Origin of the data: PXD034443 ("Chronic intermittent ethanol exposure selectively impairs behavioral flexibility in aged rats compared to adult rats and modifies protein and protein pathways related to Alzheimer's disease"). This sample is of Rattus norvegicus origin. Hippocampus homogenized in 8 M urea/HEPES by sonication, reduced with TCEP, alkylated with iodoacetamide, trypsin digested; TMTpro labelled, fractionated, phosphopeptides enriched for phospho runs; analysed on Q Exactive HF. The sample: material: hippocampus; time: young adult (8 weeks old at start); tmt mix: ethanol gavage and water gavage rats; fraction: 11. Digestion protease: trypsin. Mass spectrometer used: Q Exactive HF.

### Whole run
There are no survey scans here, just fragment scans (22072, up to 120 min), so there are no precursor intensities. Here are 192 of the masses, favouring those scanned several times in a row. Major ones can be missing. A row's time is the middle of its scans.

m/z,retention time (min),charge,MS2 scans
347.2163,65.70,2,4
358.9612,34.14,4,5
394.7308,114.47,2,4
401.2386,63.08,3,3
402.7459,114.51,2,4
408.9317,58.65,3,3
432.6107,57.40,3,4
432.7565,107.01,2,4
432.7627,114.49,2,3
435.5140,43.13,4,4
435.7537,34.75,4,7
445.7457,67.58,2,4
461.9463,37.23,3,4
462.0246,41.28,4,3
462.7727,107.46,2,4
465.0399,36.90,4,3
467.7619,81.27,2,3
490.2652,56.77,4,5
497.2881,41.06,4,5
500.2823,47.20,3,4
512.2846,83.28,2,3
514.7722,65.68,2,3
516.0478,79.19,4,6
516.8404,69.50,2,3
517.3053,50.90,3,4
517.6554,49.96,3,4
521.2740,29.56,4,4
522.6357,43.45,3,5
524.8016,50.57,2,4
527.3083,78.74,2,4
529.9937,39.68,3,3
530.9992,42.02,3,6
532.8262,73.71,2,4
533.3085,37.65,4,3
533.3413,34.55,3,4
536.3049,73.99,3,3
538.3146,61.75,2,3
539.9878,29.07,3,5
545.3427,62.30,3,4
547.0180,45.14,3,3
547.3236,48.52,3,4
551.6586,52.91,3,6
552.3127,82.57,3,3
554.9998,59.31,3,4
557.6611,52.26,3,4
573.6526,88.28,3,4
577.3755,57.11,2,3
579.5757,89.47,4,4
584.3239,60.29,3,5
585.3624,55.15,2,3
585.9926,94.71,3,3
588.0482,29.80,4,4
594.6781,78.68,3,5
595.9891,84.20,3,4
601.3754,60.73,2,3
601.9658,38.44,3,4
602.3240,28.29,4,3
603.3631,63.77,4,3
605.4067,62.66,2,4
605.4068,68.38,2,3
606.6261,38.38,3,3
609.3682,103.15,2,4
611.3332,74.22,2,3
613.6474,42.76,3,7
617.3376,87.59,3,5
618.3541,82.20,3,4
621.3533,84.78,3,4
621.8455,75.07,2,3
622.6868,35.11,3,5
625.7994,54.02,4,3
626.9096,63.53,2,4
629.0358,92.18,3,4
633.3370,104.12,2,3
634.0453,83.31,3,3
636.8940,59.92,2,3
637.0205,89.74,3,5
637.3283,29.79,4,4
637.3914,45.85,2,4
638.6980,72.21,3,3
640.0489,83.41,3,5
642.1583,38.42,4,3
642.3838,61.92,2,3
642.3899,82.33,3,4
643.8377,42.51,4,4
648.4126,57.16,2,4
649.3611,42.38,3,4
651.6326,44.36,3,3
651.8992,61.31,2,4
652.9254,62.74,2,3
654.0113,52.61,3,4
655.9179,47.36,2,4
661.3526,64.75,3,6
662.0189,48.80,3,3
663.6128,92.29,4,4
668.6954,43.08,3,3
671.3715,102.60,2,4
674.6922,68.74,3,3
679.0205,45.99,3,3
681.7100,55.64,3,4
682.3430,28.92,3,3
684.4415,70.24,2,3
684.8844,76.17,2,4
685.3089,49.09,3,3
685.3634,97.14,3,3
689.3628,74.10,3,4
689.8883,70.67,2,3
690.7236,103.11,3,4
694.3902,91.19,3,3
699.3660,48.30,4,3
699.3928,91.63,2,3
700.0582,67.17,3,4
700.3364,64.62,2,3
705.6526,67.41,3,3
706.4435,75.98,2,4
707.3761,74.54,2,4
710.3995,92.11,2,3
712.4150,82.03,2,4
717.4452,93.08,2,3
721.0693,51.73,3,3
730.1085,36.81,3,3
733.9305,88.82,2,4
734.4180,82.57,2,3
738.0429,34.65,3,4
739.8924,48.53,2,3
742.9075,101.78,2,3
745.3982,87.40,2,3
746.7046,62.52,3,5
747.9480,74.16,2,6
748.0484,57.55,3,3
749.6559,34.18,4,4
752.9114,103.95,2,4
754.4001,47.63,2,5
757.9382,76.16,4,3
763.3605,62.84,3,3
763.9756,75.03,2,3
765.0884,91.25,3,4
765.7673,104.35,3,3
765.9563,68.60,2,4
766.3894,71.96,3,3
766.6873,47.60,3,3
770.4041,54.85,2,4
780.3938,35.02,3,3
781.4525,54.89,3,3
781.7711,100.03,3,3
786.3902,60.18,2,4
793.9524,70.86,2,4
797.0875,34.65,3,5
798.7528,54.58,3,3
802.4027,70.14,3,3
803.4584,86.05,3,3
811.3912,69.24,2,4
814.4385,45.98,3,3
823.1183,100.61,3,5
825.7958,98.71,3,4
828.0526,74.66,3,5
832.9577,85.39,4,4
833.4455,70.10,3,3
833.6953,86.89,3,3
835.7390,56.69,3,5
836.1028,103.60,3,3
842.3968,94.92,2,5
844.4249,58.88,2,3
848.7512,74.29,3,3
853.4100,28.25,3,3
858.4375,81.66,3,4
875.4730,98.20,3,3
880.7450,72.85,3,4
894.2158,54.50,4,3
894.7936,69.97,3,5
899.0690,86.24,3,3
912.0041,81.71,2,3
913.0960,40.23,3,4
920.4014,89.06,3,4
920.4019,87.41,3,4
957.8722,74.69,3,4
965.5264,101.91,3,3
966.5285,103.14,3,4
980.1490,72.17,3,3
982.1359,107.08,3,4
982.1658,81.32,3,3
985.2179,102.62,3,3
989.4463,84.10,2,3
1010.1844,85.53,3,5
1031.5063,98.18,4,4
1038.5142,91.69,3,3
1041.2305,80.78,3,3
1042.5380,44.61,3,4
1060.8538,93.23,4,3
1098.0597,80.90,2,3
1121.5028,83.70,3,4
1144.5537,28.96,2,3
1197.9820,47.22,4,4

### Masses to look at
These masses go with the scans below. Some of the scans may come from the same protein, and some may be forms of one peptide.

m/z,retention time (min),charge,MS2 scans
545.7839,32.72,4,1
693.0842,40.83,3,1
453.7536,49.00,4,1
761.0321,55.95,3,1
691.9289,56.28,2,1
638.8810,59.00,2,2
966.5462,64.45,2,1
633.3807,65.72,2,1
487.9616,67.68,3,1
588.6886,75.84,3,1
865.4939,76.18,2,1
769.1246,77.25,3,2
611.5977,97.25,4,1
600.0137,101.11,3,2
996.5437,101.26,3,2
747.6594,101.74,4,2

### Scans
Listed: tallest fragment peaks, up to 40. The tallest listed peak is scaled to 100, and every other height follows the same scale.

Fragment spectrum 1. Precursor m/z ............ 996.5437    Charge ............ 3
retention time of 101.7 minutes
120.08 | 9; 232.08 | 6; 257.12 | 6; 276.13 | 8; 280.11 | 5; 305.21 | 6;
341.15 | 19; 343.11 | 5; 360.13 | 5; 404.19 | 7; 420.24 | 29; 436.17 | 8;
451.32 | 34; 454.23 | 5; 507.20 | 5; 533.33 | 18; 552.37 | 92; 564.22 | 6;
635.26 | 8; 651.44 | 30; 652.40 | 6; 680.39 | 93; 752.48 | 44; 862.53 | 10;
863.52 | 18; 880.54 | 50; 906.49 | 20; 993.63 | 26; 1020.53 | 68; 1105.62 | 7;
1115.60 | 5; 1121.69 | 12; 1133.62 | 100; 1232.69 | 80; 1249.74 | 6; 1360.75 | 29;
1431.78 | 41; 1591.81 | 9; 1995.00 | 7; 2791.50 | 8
What it could be:
  (tmtpro)-N(deam)LFPENLVQAC(cam)FQQIQTVTK(tmtpro) | 99%
Source protein: Excitatory amino acid transporter 2 (Slc1a2, P31596)
Peak annotations: imm F at 120.08, internal-AC(cam) at 232.08, internal-QQ at 257.12, internal-FQ at 276.13, intact tag at 305.21, internal-PEN at 341.15, internal-QAC(cam) at 360.13, internal-FQQ at 404.19, b(1) at 420.24, internal-C(cam)FQ at 436.17, y(1) at 451.32, internal-PENL at 454.23, internal-QAC(cam)F at 507.20, b(2) at 533.33, y(2) at 552.37, internal-C(cam)FQQ at 564.22, y(3) at 651.44, a(3) at 652.40, b(3) at 680.39, y(4) at 752.48, y(5)-H2O at 862.53, y(5)-NH3 at 863.52, y(5) at 880.54, b(5) at 906.49, y(6) at 993.63, b(6) at 1020.53, a(7) at 1105.62, b(7)-H2O at 1115.60, y(7) at 1121.69, b(7) at 1133.62, b(8) at 1232.69, y(8) at 1249.74, b(9) at 1360.75, b(10) at 1431.78, b(11) at 1591.81, b(14) at 1995.00

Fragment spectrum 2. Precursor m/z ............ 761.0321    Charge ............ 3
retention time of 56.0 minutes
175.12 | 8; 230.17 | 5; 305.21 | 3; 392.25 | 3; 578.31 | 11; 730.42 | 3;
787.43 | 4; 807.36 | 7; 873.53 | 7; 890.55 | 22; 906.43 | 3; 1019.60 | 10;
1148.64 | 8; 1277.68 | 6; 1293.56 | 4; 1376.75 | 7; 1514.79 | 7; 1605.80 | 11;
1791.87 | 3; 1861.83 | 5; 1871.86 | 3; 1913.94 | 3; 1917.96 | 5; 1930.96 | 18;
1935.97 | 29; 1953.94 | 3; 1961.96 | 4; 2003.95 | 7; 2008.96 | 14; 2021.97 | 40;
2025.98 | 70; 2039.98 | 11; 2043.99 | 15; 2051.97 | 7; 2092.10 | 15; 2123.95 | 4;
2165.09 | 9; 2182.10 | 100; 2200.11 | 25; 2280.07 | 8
What it could be:
  (tmtpro)-SADC(cam)S(ph)VEEEPWK(tmtpro)R | 99%
Source protein: Excitatory amino acid transporter 2 (Slc1a2, P31596)
Peak annotations: y(1) at 175.12, intact tag at 305.21, b(1) at 392.25, b(3) at 578.31, b(5)-H3PO4 at 807.36, y(4)-NH3 at 873.53, y(4) at 890.55, b(6)-H3PO4 at 906.43, y(5) at 1019.60, y(6) at 1148.64, y(7) at 1277.68, b(9)-H3PO4 at 1293.56, y(8) at 1376.75, y(10)-H3PO4 at 1605.80, y(12)-H3PO4 at 1791.87

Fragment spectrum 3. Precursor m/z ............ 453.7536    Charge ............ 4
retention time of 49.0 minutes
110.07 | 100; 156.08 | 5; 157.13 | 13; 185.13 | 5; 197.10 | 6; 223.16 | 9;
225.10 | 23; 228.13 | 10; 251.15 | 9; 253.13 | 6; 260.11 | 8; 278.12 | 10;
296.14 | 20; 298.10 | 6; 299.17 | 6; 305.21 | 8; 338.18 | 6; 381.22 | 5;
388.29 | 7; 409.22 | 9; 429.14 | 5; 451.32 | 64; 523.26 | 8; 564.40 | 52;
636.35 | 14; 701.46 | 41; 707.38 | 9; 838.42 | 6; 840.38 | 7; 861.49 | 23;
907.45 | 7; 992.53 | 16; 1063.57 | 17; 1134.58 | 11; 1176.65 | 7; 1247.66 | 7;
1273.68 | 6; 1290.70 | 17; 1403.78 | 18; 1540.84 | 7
What it could be:
  LASHLNLAMC(cam)HLK(tmtpro) | 99%
Source protein: Peptidyl-prolyl cis-trans isomerase FKBP4 (Fkbp4, Q9QVC8)
Peak annotations: imm H at 110.07, a(2) at 157.13, b(2) at 185.13, internal-SH-CO at 197.10, internal-HL-CO at 223.16, internal-SH at 225.10, internal-LN at 228.13, internal-HL at 251.15, internal-ASH-H2O at 278.12, internal-ASH at 296.14, internal-C(cam)H at 298.10, internal-NLA at 299.17, intact tag at 305.21, internal-SHL at 338.18, a(4) at 381.22, b(4) at 409.22, internal-MC(cam)H at 429.14, y(1) at 451.32, y(2) at 564.40, b(6) at 636.35, y(3) at 701.46, y(4) at 861.49, y(5) at 992.53, y(6) at 1063.57, y(7) at 1176.65, y(8)-NH3 at 1273.68, y(8) at 1290.70, y(9) at 1403.78, y(10) at 1540.84

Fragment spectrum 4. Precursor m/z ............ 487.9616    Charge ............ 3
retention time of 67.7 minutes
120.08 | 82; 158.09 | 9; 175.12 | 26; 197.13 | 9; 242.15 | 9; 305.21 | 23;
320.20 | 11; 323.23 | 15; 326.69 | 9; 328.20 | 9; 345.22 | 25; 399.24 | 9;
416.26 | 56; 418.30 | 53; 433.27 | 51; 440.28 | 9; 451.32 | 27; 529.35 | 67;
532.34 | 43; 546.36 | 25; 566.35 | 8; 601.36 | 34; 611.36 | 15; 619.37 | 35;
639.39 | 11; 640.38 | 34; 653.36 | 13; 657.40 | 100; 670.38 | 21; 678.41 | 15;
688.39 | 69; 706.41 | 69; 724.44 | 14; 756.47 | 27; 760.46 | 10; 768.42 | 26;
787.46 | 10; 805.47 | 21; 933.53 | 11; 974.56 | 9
What it could be:
  (tmtpro)-LNSSVQLAGLR | 99%
Source protein: Armadillo repeat-containing X-linked protein 3 (Armcx3, Q5XID7)
Peak annotations: y(1)-NH3 at 158.09, y(1) at 175.12, internal-QL at 242.15, intact tag at 305.21, y(3)-NH3 at 328.20, y(3) at 345.22, y(4)-NH3 at 399.24, y(4) at 416.26, b(1) at 418.30, y(5) at 529.35, b(2) at 532.34, b(3)-H2O at 601.36, b(3) at 619.37, y(6)-NH3 at 640.38, y(6) at 657.40, a(4) at 678.41, b(4)-H2O at 688.39, b(4) at 706.41, y(7) at 756.47, b(5)-H2O at 787.46, b(5) at 805.47, b(6) at 933.53

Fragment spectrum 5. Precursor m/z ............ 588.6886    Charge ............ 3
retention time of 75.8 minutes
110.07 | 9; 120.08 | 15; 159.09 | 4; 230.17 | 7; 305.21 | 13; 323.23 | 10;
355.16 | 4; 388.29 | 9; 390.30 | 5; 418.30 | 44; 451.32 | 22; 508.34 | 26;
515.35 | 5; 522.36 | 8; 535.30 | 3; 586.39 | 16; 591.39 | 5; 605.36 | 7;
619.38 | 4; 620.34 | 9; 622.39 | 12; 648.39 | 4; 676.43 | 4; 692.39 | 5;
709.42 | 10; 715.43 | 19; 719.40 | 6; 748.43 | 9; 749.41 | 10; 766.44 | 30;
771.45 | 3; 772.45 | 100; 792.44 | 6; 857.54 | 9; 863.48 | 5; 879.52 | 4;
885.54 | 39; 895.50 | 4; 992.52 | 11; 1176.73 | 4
What it could be:
  (tmtpro)-LPAEGLLGSNGK(tmtpro) | 99%
Source protein: SH2 domain containing 5 (Sh2d5, A0A096MJD8)
Peak annotations: intact tag at 305.21, internal-PAEG at 355.16, a(1) at 390.30, b(1) at 418.30, y(1) at 451.32, y(2) at 508.34, b(2) at 515.35, b(3) at 586.39, y(3)-NH3 at 605.36, y(3) at 622.39, y(4)-NH3 at 692.39, y(4) at 709.42, b(4) at 715.43, y(5)-H2O at 748.43, y(5)-NH3 at 749.41, y(5) at 766.44, b(5) at 772.45, a(6) at 857.54, y(6) at 879.52, b(6) at 885.54

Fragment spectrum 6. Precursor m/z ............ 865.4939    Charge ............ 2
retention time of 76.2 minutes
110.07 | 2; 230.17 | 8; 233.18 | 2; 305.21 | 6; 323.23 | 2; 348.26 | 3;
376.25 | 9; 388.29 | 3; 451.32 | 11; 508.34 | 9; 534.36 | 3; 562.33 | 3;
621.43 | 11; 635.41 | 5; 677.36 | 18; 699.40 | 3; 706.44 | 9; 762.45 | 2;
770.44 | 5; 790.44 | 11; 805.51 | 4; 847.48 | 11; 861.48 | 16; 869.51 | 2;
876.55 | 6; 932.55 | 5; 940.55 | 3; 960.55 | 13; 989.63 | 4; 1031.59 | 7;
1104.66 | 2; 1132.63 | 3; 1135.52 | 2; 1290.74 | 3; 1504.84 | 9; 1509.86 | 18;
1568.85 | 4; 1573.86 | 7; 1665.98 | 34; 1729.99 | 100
What it could be:
  (tmtpro)-AWDIAVATM(ox)K(tmtpro) | 99%
Source protein: Peptidyl-prolyl cis-trans isomerase FKBP4 (Fkbp4, Q9QVC8)
Peak annotations: intact tag at 305.21, a(1) at 348.26, b(1) at 376.25, y(1) at 451.32, y(2)-CH4SO at 534.36, b(2) at 562.33, y(3)-CH4SO at 635.41, b(3) at 677.36, y(3) at 699.40, y(4)-CH4SO at 706.44, a(4) at 762.45, y(4) at 770.44, b(4) at 790.44, y(5)-CH4SO at 805.51, b(5) at 861.48, y(5) at 869.51, y(6)-CH4SO at 876.55, a(6) at 932.55, y(6) at 940.55, b(6) at 960.55, y(7)-CH4SO at 989.63, b(7) at 1031.59, y(8)-CH4SO at 1104.66, b(8) at 1132.63, y(9)-CH4SO at 1290.74, p at 1729.99

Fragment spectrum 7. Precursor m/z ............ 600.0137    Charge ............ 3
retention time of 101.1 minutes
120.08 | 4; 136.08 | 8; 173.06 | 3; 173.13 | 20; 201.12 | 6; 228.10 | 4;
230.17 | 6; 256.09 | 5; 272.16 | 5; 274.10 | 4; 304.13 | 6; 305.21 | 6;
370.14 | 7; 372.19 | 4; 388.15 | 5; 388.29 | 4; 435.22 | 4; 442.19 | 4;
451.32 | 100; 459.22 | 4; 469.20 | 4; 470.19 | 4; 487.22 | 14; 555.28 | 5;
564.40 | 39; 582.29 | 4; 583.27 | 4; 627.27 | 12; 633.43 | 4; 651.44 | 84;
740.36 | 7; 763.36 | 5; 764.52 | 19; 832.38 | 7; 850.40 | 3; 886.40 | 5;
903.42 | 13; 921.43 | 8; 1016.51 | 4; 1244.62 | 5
What it could be:
  DGTNVLYSALISLK(tmtpro) | 99%
Source protein: DnaJ heat shock protein family (Hsp40) member B5 (Dnajb5, A0A0G2K9H9)
Peak annotations: imm Y at 136.08, b(2) at 173.06, internal-IS-CO at 173.13, internal-IS at 201.12, b(3)-H2O at 256.09, internal-SAL at 272.16, b(3) at 274.10, intact tag at 305.21, b(4)-H2O at 370.14, internal-GTNV at 372.19, b(4) at 388.15, internal-LYSA at 435.22, y(1) at 451.32, a(5) at 459.22, b(5)-H2O at 469.20, b(5)-NH3 at 470.19, b(5) at 487.22, y(2) at 564.40, b(6)-H2O at 582.29, b(6)-NH3 at 583.27, y(3)-H2O at 633.43, y(3) at 651.44, b(7) at 763.36, y(4) at 764.52, b(8)-H2O at 832.38, b(8) at 850.40, b(9)-H2O at 903.42, b(9) at 921.43, b(10)-H2O at 1016.51

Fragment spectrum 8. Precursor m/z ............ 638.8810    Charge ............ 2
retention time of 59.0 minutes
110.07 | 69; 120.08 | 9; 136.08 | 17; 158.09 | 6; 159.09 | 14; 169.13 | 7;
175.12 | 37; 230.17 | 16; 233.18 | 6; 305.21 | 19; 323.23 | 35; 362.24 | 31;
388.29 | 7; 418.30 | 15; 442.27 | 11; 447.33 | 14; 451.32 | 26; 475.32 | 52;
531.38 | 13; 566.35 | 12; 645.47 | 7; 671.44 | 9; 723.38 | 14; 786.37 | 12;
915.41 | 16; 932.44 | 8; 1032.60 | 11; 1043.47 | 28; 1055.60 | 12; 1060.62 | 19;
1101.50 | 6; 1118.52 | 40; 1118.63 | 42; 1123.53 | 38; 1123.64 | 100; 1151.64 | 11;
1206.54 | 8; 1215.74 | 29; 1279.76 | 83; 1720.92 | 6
What it could be: no peptide assigned

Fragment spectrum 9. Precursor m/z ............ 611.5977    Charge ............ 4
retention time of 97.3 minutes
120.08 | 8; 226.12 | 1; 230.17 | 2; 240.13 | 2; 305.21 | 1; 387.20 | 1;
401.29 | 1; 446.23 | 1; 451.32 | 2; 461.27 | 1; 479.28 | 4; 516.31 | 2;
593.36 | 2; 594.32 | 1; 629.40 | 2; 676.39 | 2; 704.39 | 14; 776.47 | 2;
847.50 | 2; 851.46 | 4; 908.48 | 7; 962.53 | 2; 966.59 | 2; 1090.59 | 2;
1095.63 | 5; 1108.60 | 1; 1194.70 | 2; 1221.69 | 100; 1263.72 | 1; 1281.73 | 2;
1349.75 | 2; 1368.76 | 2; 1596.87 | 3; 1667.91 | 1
What it could be:
  (tmtpro)-K(tmtpro)NDEVSSLDAFLDLIR | 99%
Source protein: Excitatory amino acid transporter 2 (Slc1a2, P31596)
Peak annotations: imm F at 120.08, intact tag at 305.21, y(3) at 401.29, y(4) at 516.31, y(5) at 629.40, y(6) at 776.47, y(7) at 847.50, y(8) at 962.53, b(3) at 966.59, b(4) at 1095.63, b(5) at 1194.70, b(6)-H2O at 1263.72, b(6) at 1281.73, b(7) at 1368.76, b(9) at 1596.87, b(10) at 1667.91

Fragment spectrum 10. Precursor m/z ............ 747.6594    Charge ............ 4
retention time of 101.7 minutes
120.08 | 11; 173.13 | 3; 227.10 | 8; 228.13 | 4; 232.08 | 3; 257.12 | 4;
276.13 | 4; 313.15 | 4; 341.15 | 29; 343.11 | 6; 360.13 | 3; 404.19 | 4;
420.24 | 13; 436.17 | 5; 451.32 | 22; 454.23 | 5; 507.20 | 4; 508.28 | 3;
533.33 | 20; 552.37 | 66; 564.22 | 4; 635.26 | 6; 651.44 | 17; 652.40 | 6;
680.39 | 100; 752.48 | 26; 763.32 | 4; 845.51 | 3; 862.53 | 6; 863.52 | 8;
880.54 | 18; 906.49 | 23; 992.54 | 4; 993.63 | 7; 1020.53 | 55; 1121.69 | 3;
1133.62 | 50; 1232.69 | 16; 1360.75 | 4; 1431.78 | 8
Same neutral mass as scan 1, at another charge and at about the same time. Shared peaks include that scan's b(10), y(1), y(2), y(3), y(4), y(5), y(6) and y(7).
What it could be:
  (tmtpro)-N(deam)LFPENLVQAC(cam)FQQIQTVTK(tmtpro) | 99%
Source protein: Excitatory amino acid transporter 2 (Slc1a2, P31596)
Peak annotations: imm F at 120.08, internal-PE at 227.10, internal-NL at 228.13, internal-AC(cam) at 232.08, internal-QQ at 257.12, internal-FQ at 276.13, internal-PEN at 341.15, internal-QAC(cam) at 360.13, internal-FQQ at 404.19, b(1) at 420.24, internal-C(cam)FQ at 436.17, y(1) at 451.32, internal-PENL at 454.23, internal-QAC(cam)F at 507.20, b(2) at 533.33, y(2) at 552.37, internal-C(cam)FQQ at 564.22, y(3) at 651.44, a(3) at 652.40, b(3) at 680.39, y(4) at 752.48, y(5)-H2O at 862.53, y(5)-NH3 at 863.52, y(5) at 880.54, b(5) at 906.49, a(6) at 992.54, y(6) at 993.63, b(6) at 1020.53, y(7) at 1121.69, b(7) at 1133.62, b(8) at 1232.69, b(9) at 1360.75, b(10) at 1431.78

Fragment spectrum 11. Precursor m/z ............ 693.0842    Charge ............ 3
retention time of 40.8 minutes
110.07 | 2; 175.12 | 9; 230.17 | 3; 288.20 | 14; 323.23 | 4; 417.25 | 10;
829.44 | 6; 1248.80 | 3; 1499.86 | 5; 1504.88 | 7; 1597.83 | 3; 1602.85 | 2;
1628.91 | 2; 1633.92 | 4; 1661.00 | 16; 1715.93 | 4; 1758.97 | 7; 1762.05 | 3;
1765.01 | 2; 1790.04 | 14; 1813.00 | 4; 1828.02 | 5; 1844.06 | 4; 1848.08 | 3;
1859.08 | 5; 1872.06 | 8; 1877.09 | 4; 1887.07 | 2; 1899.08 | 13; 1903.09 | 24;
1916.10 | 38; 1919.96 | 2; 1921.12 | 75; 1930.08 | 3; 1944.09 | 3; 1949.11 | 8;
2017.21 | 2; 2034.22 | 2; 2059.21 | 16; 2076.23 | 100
What it could be:
  (tmtpro)-K(tmtpro)LNQRPTVDELR | 90%
Source protein: Phosphatase and actin regulator 3 (Phactr3, Q6RFY2)
Peak annotations: y(1) at 175.12, y(2) at 288.20, y(3) at 417.25, y(7) at 829.44, b(5) at 1248.80, b(9) at 1661.00, a(10) at 1762.05, b(10) at 1790.04

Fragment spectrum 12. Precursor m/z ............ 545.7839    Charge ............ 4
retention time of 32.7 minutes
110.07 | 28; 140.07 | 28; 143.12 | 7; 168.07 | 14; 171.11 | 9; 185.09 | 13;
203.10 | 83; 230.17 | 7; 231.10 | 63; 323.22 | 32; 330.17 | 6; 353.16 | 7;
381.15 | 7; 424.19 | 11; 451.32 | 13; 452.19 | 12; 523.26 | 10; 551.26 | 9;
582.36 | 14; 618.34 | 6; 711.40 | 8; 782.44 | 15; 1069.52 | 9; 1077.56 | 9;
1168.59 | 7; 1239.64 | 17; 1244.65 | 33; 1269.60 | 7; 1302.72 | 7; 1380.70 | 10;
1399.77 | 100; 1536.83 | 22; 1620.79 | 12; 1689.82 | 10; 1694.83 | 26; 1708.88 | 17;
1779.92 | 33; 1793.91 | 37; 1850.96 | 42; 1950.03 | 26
What it could be:
  (tmtpro)-TEVAAGDHPTDAEMK(tmtpro) | 90%
Source protein: Peptidyl-prolyl cis-trans isomerase FKBP4 (Fkbp4, Q9QVC8)
Peak annotations: imm H at 110.07, y(1) at 451.32, y(2) at 582.36, y(3) at 711.40, y(4) at 782.44, y(7)-H2O at 1077.56

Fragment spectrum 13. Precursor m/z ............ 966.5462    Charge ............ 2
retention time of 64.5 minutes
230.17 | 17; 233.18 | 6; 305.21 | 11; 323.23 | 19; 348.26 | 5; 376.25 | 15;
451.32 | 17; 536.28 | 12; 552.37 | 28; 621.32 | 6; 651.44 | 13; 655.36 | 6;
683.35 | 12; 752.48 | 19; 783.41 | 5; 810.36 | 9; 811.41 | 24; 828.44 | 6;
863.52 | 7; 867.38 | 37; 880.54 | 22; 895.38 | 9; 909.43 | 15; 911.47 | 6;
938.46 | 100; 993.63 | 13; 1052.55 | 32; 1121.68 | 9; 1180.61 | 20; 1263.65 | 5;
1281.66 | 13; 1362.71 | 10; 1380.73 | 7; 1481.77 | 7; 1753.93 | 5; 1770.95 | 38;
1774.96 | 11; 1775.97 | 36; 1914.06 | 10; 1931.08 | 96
Relative to scan 10, the neutral mass is about 1055.53 Da lighter. Shared peaks include that scan's y(1), y(2), y(3), y(4), y(5), y(6) and y(7). Moved by the same mass: that scan's b(10) to 376.25 (b(1) here).
What it could be:
  (tmtpro)-AC(cam)FQQIQTVTK(tmtpro) | 99%
Source protein: Excitatory amino acid transporter 2 (Slc1a2, P31596)
Peak annotations: intact tag at 305.21, a(1) at 348.26, b(1) at 376.25, y(1) at 451.32, b(2) at 536.28, y(2) at 552.37, y(3) at 651.44, a(3) at 655.36, b(3) at 683.35, y(4) at 752.48, a(4) at 783.41, b(4) at 811.41, y(5)-NH3 at 863.52, y(5) at 880.54, y(6) at 993.63, b(6) at 1052.55, y(7) at 1121.68, b(7) at 1180.61, b(8)-H2O at 1263.65, b(8) at 1281.66, b(9)-H2O at 1362.71, b(9) at 1380.73, b(10) at 1481.77

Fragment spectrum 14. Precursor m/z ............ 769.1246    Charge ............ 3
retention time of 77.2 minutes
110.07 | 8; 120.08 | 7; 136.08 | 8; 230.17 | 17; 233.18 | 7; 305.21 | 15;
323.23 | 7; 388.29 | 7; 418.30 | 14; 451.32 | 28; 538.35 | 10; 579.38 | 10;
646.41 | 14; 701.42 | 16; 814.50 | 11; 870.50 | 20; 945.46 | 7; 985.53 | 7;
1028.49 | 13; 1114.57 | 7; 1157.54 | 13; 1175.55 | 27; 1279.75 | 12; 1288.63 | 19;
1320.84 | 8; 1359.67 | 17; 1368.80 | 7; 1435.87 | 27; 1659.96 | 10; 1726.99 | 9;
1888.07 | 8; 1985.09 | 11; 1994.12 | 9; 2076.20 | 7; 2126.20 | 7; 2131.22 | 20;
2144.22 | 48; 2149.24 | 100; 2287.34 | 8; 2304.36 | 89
What it could be:
  (tmtpro)-ILDK(tmtpro)LEDYQQK(tmtpro) | 99%
Source protein: Nucleoporin 160 (Nup160, D3ZBL6)
Peak annotations: imm Y at 136.08, intact tag at 305.21, b(1) at 418.30, y(1) at 451.32, y(2) at 579.38, b(3) at 646.41, y(4) at 870.50, y(5) at 985.53, y(6) at 1114.57, b(6) at 1320.84, b(7) at 1435.87, y(8) at 1659.96, b(9) at 1726.99, y(10) at 1888.07

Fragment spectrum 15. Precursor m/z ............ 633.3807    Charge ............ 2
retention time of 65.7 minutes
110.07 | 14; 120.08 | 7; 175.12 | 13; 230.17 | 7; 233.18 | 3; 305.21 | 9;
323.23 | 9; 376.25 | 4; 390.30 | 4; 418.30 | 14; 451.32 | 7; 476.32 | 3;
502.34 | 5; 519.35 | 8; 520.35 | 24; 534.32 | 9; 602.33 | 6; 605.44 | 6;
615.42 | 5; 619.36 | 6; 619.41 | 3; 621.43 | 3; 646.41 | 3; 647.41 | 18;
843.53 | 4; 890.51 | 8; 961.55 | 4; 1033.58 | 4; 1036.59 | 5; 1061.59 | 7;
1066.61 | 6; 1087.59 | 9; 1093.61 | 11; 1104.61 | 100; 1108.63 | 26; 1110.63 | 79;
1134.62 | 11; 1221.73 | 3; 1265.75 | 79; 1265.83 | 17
What it could be:
  (tmtpro)-AGTLPVTFR | 75%
Source protein: Excitatory amino acid transporter 2 (Slc1a2, P31596), if the peptide is right
Peak annotations: imm F at 120.08, y(1) at 175.12, intact tag at 305.21, b(1) at 376.25, b(3) at 534.32, y(5)-NH3 at 602.33, y(5) at 619.36, a(4) at 619.41, b(4) at 647.41, b(6) at 843.53, y(8) at 890.51, p at 1265.75

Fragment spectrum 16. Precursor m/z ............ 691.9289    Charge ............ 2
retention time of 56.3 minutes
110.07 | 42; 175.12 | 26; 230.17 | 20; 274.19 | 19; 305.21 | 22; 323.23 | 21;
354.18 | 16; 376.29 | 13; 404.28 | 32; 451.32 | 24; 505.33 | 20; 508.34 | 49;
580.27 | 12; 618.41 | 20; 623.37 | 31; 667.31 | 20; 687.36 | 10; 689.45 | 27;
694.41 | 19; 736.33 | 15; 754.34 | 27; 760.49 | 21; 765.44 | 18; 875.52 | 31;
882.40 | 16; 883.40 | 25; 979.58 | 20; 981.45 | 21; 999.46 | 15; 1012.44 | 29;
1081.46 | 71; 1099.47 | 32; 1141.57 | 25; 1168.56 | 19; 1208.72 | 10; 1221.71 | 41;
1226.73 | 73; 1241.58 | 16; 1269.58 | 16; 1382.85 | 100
What it could be:
  (tmtpro)-VTLAAN(deam)GK(tmtpro) | 99%
Source protein: Excitatory amino acid transporter 2 (Slc1a2, P31596)
Peak annotations: intact tag at 305.21, a(1) at 376.29, b(1) at 404.28, y(1) at 451.32, b(2) at 505.33, y(2) at 508.34, b(3) at 618.41, y(3) at 623.37, b(4) at 689.45, y(4) at 694.41, b(5) at 760.49, y(5) at 765.44, b(6) at 875.52, y(7) at 979.58, p at 1382.85

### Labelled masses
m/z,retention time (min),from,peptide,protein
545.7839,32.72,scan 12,(tmtpro)-TEVAAGDHPTDAEMK(tmtpro),Fkbp4
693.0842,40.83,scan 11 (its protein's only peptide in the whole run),(tmtpro)-K(tmtpro)LNQRPTVDELR,Phactr3 (rests on one peptide)
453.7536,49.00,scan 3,LASHLNLAMC(cam)HLK(tmtpro),Fkbp4
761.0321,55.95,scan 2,(tmtpro)-SADC(cam)S(ph)VEEEPWK(tmtpro)R,Slc1a2
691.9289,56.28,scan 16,(tmtpro)-VTLAAN(deam)GK(tmtpro),Slc1a2
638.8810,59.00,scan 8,no label,-
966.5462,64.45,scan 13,(tmtpro)-AC(cam)FQQIQTVTK(tmtpro),Slc1a2
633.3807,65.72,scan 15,(tmtpro)-AGTLPVTFR (uncertain),"Slc1a2, if the peptide is right"
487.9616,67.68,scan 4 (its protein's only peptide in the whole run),(tmtpro)-LNSSVQLAGLR,Armcx3 (rests on one peptide)
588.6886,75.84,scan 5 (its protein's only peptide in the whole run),(tmtpro)-LPAEGLLGSNGK(tmtpro),Sh2d5 (rests on one peptide)
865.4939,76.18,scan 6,(tmtpro)-AWDIAVATM(ox)K(tmtpro),Fkbp4
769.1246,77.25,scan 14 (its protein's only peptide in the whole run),(tmtpro)-ILDK(tmtpro)LEDYQQK(tmtpro),Nup160 (rests on one peptide)
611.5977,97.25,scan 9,(tmtpro)-K(tmtpro)NDEVSSLDAFLDLIR,Slc1a2
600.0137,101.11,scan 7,DGTNVLYSALISLK(tmtpro),Dnajb5
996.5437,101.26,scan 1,(tmtpro)-N(deam)LFPENLVQAC(cam)FQQIQTVTK(tmtpro),Slc1a2
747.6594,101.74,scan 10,(tmtpro)-N(deam)LFPENLVQAC(cam)FQQIQTVTK(tmtpro),Slc1a2

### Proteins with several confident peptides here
- Scans 1, 2, 9, 10, 13 and 16: 5 peptides of Excitatory amino acid transporter 2 (Slc1a2, P31596). These scans cover residues 158-193 and 551-571 of its 573 residues. Scan 15 may belong here too.
- Scans 3, 6 and 12: 3 peptides of Peptidyl-prolyl cis-trans isomerase FKBP4 (Fkbp4, Q9QVC8). These scans cover residues 89-98, 319-331 and 427-441 of its 458 residues.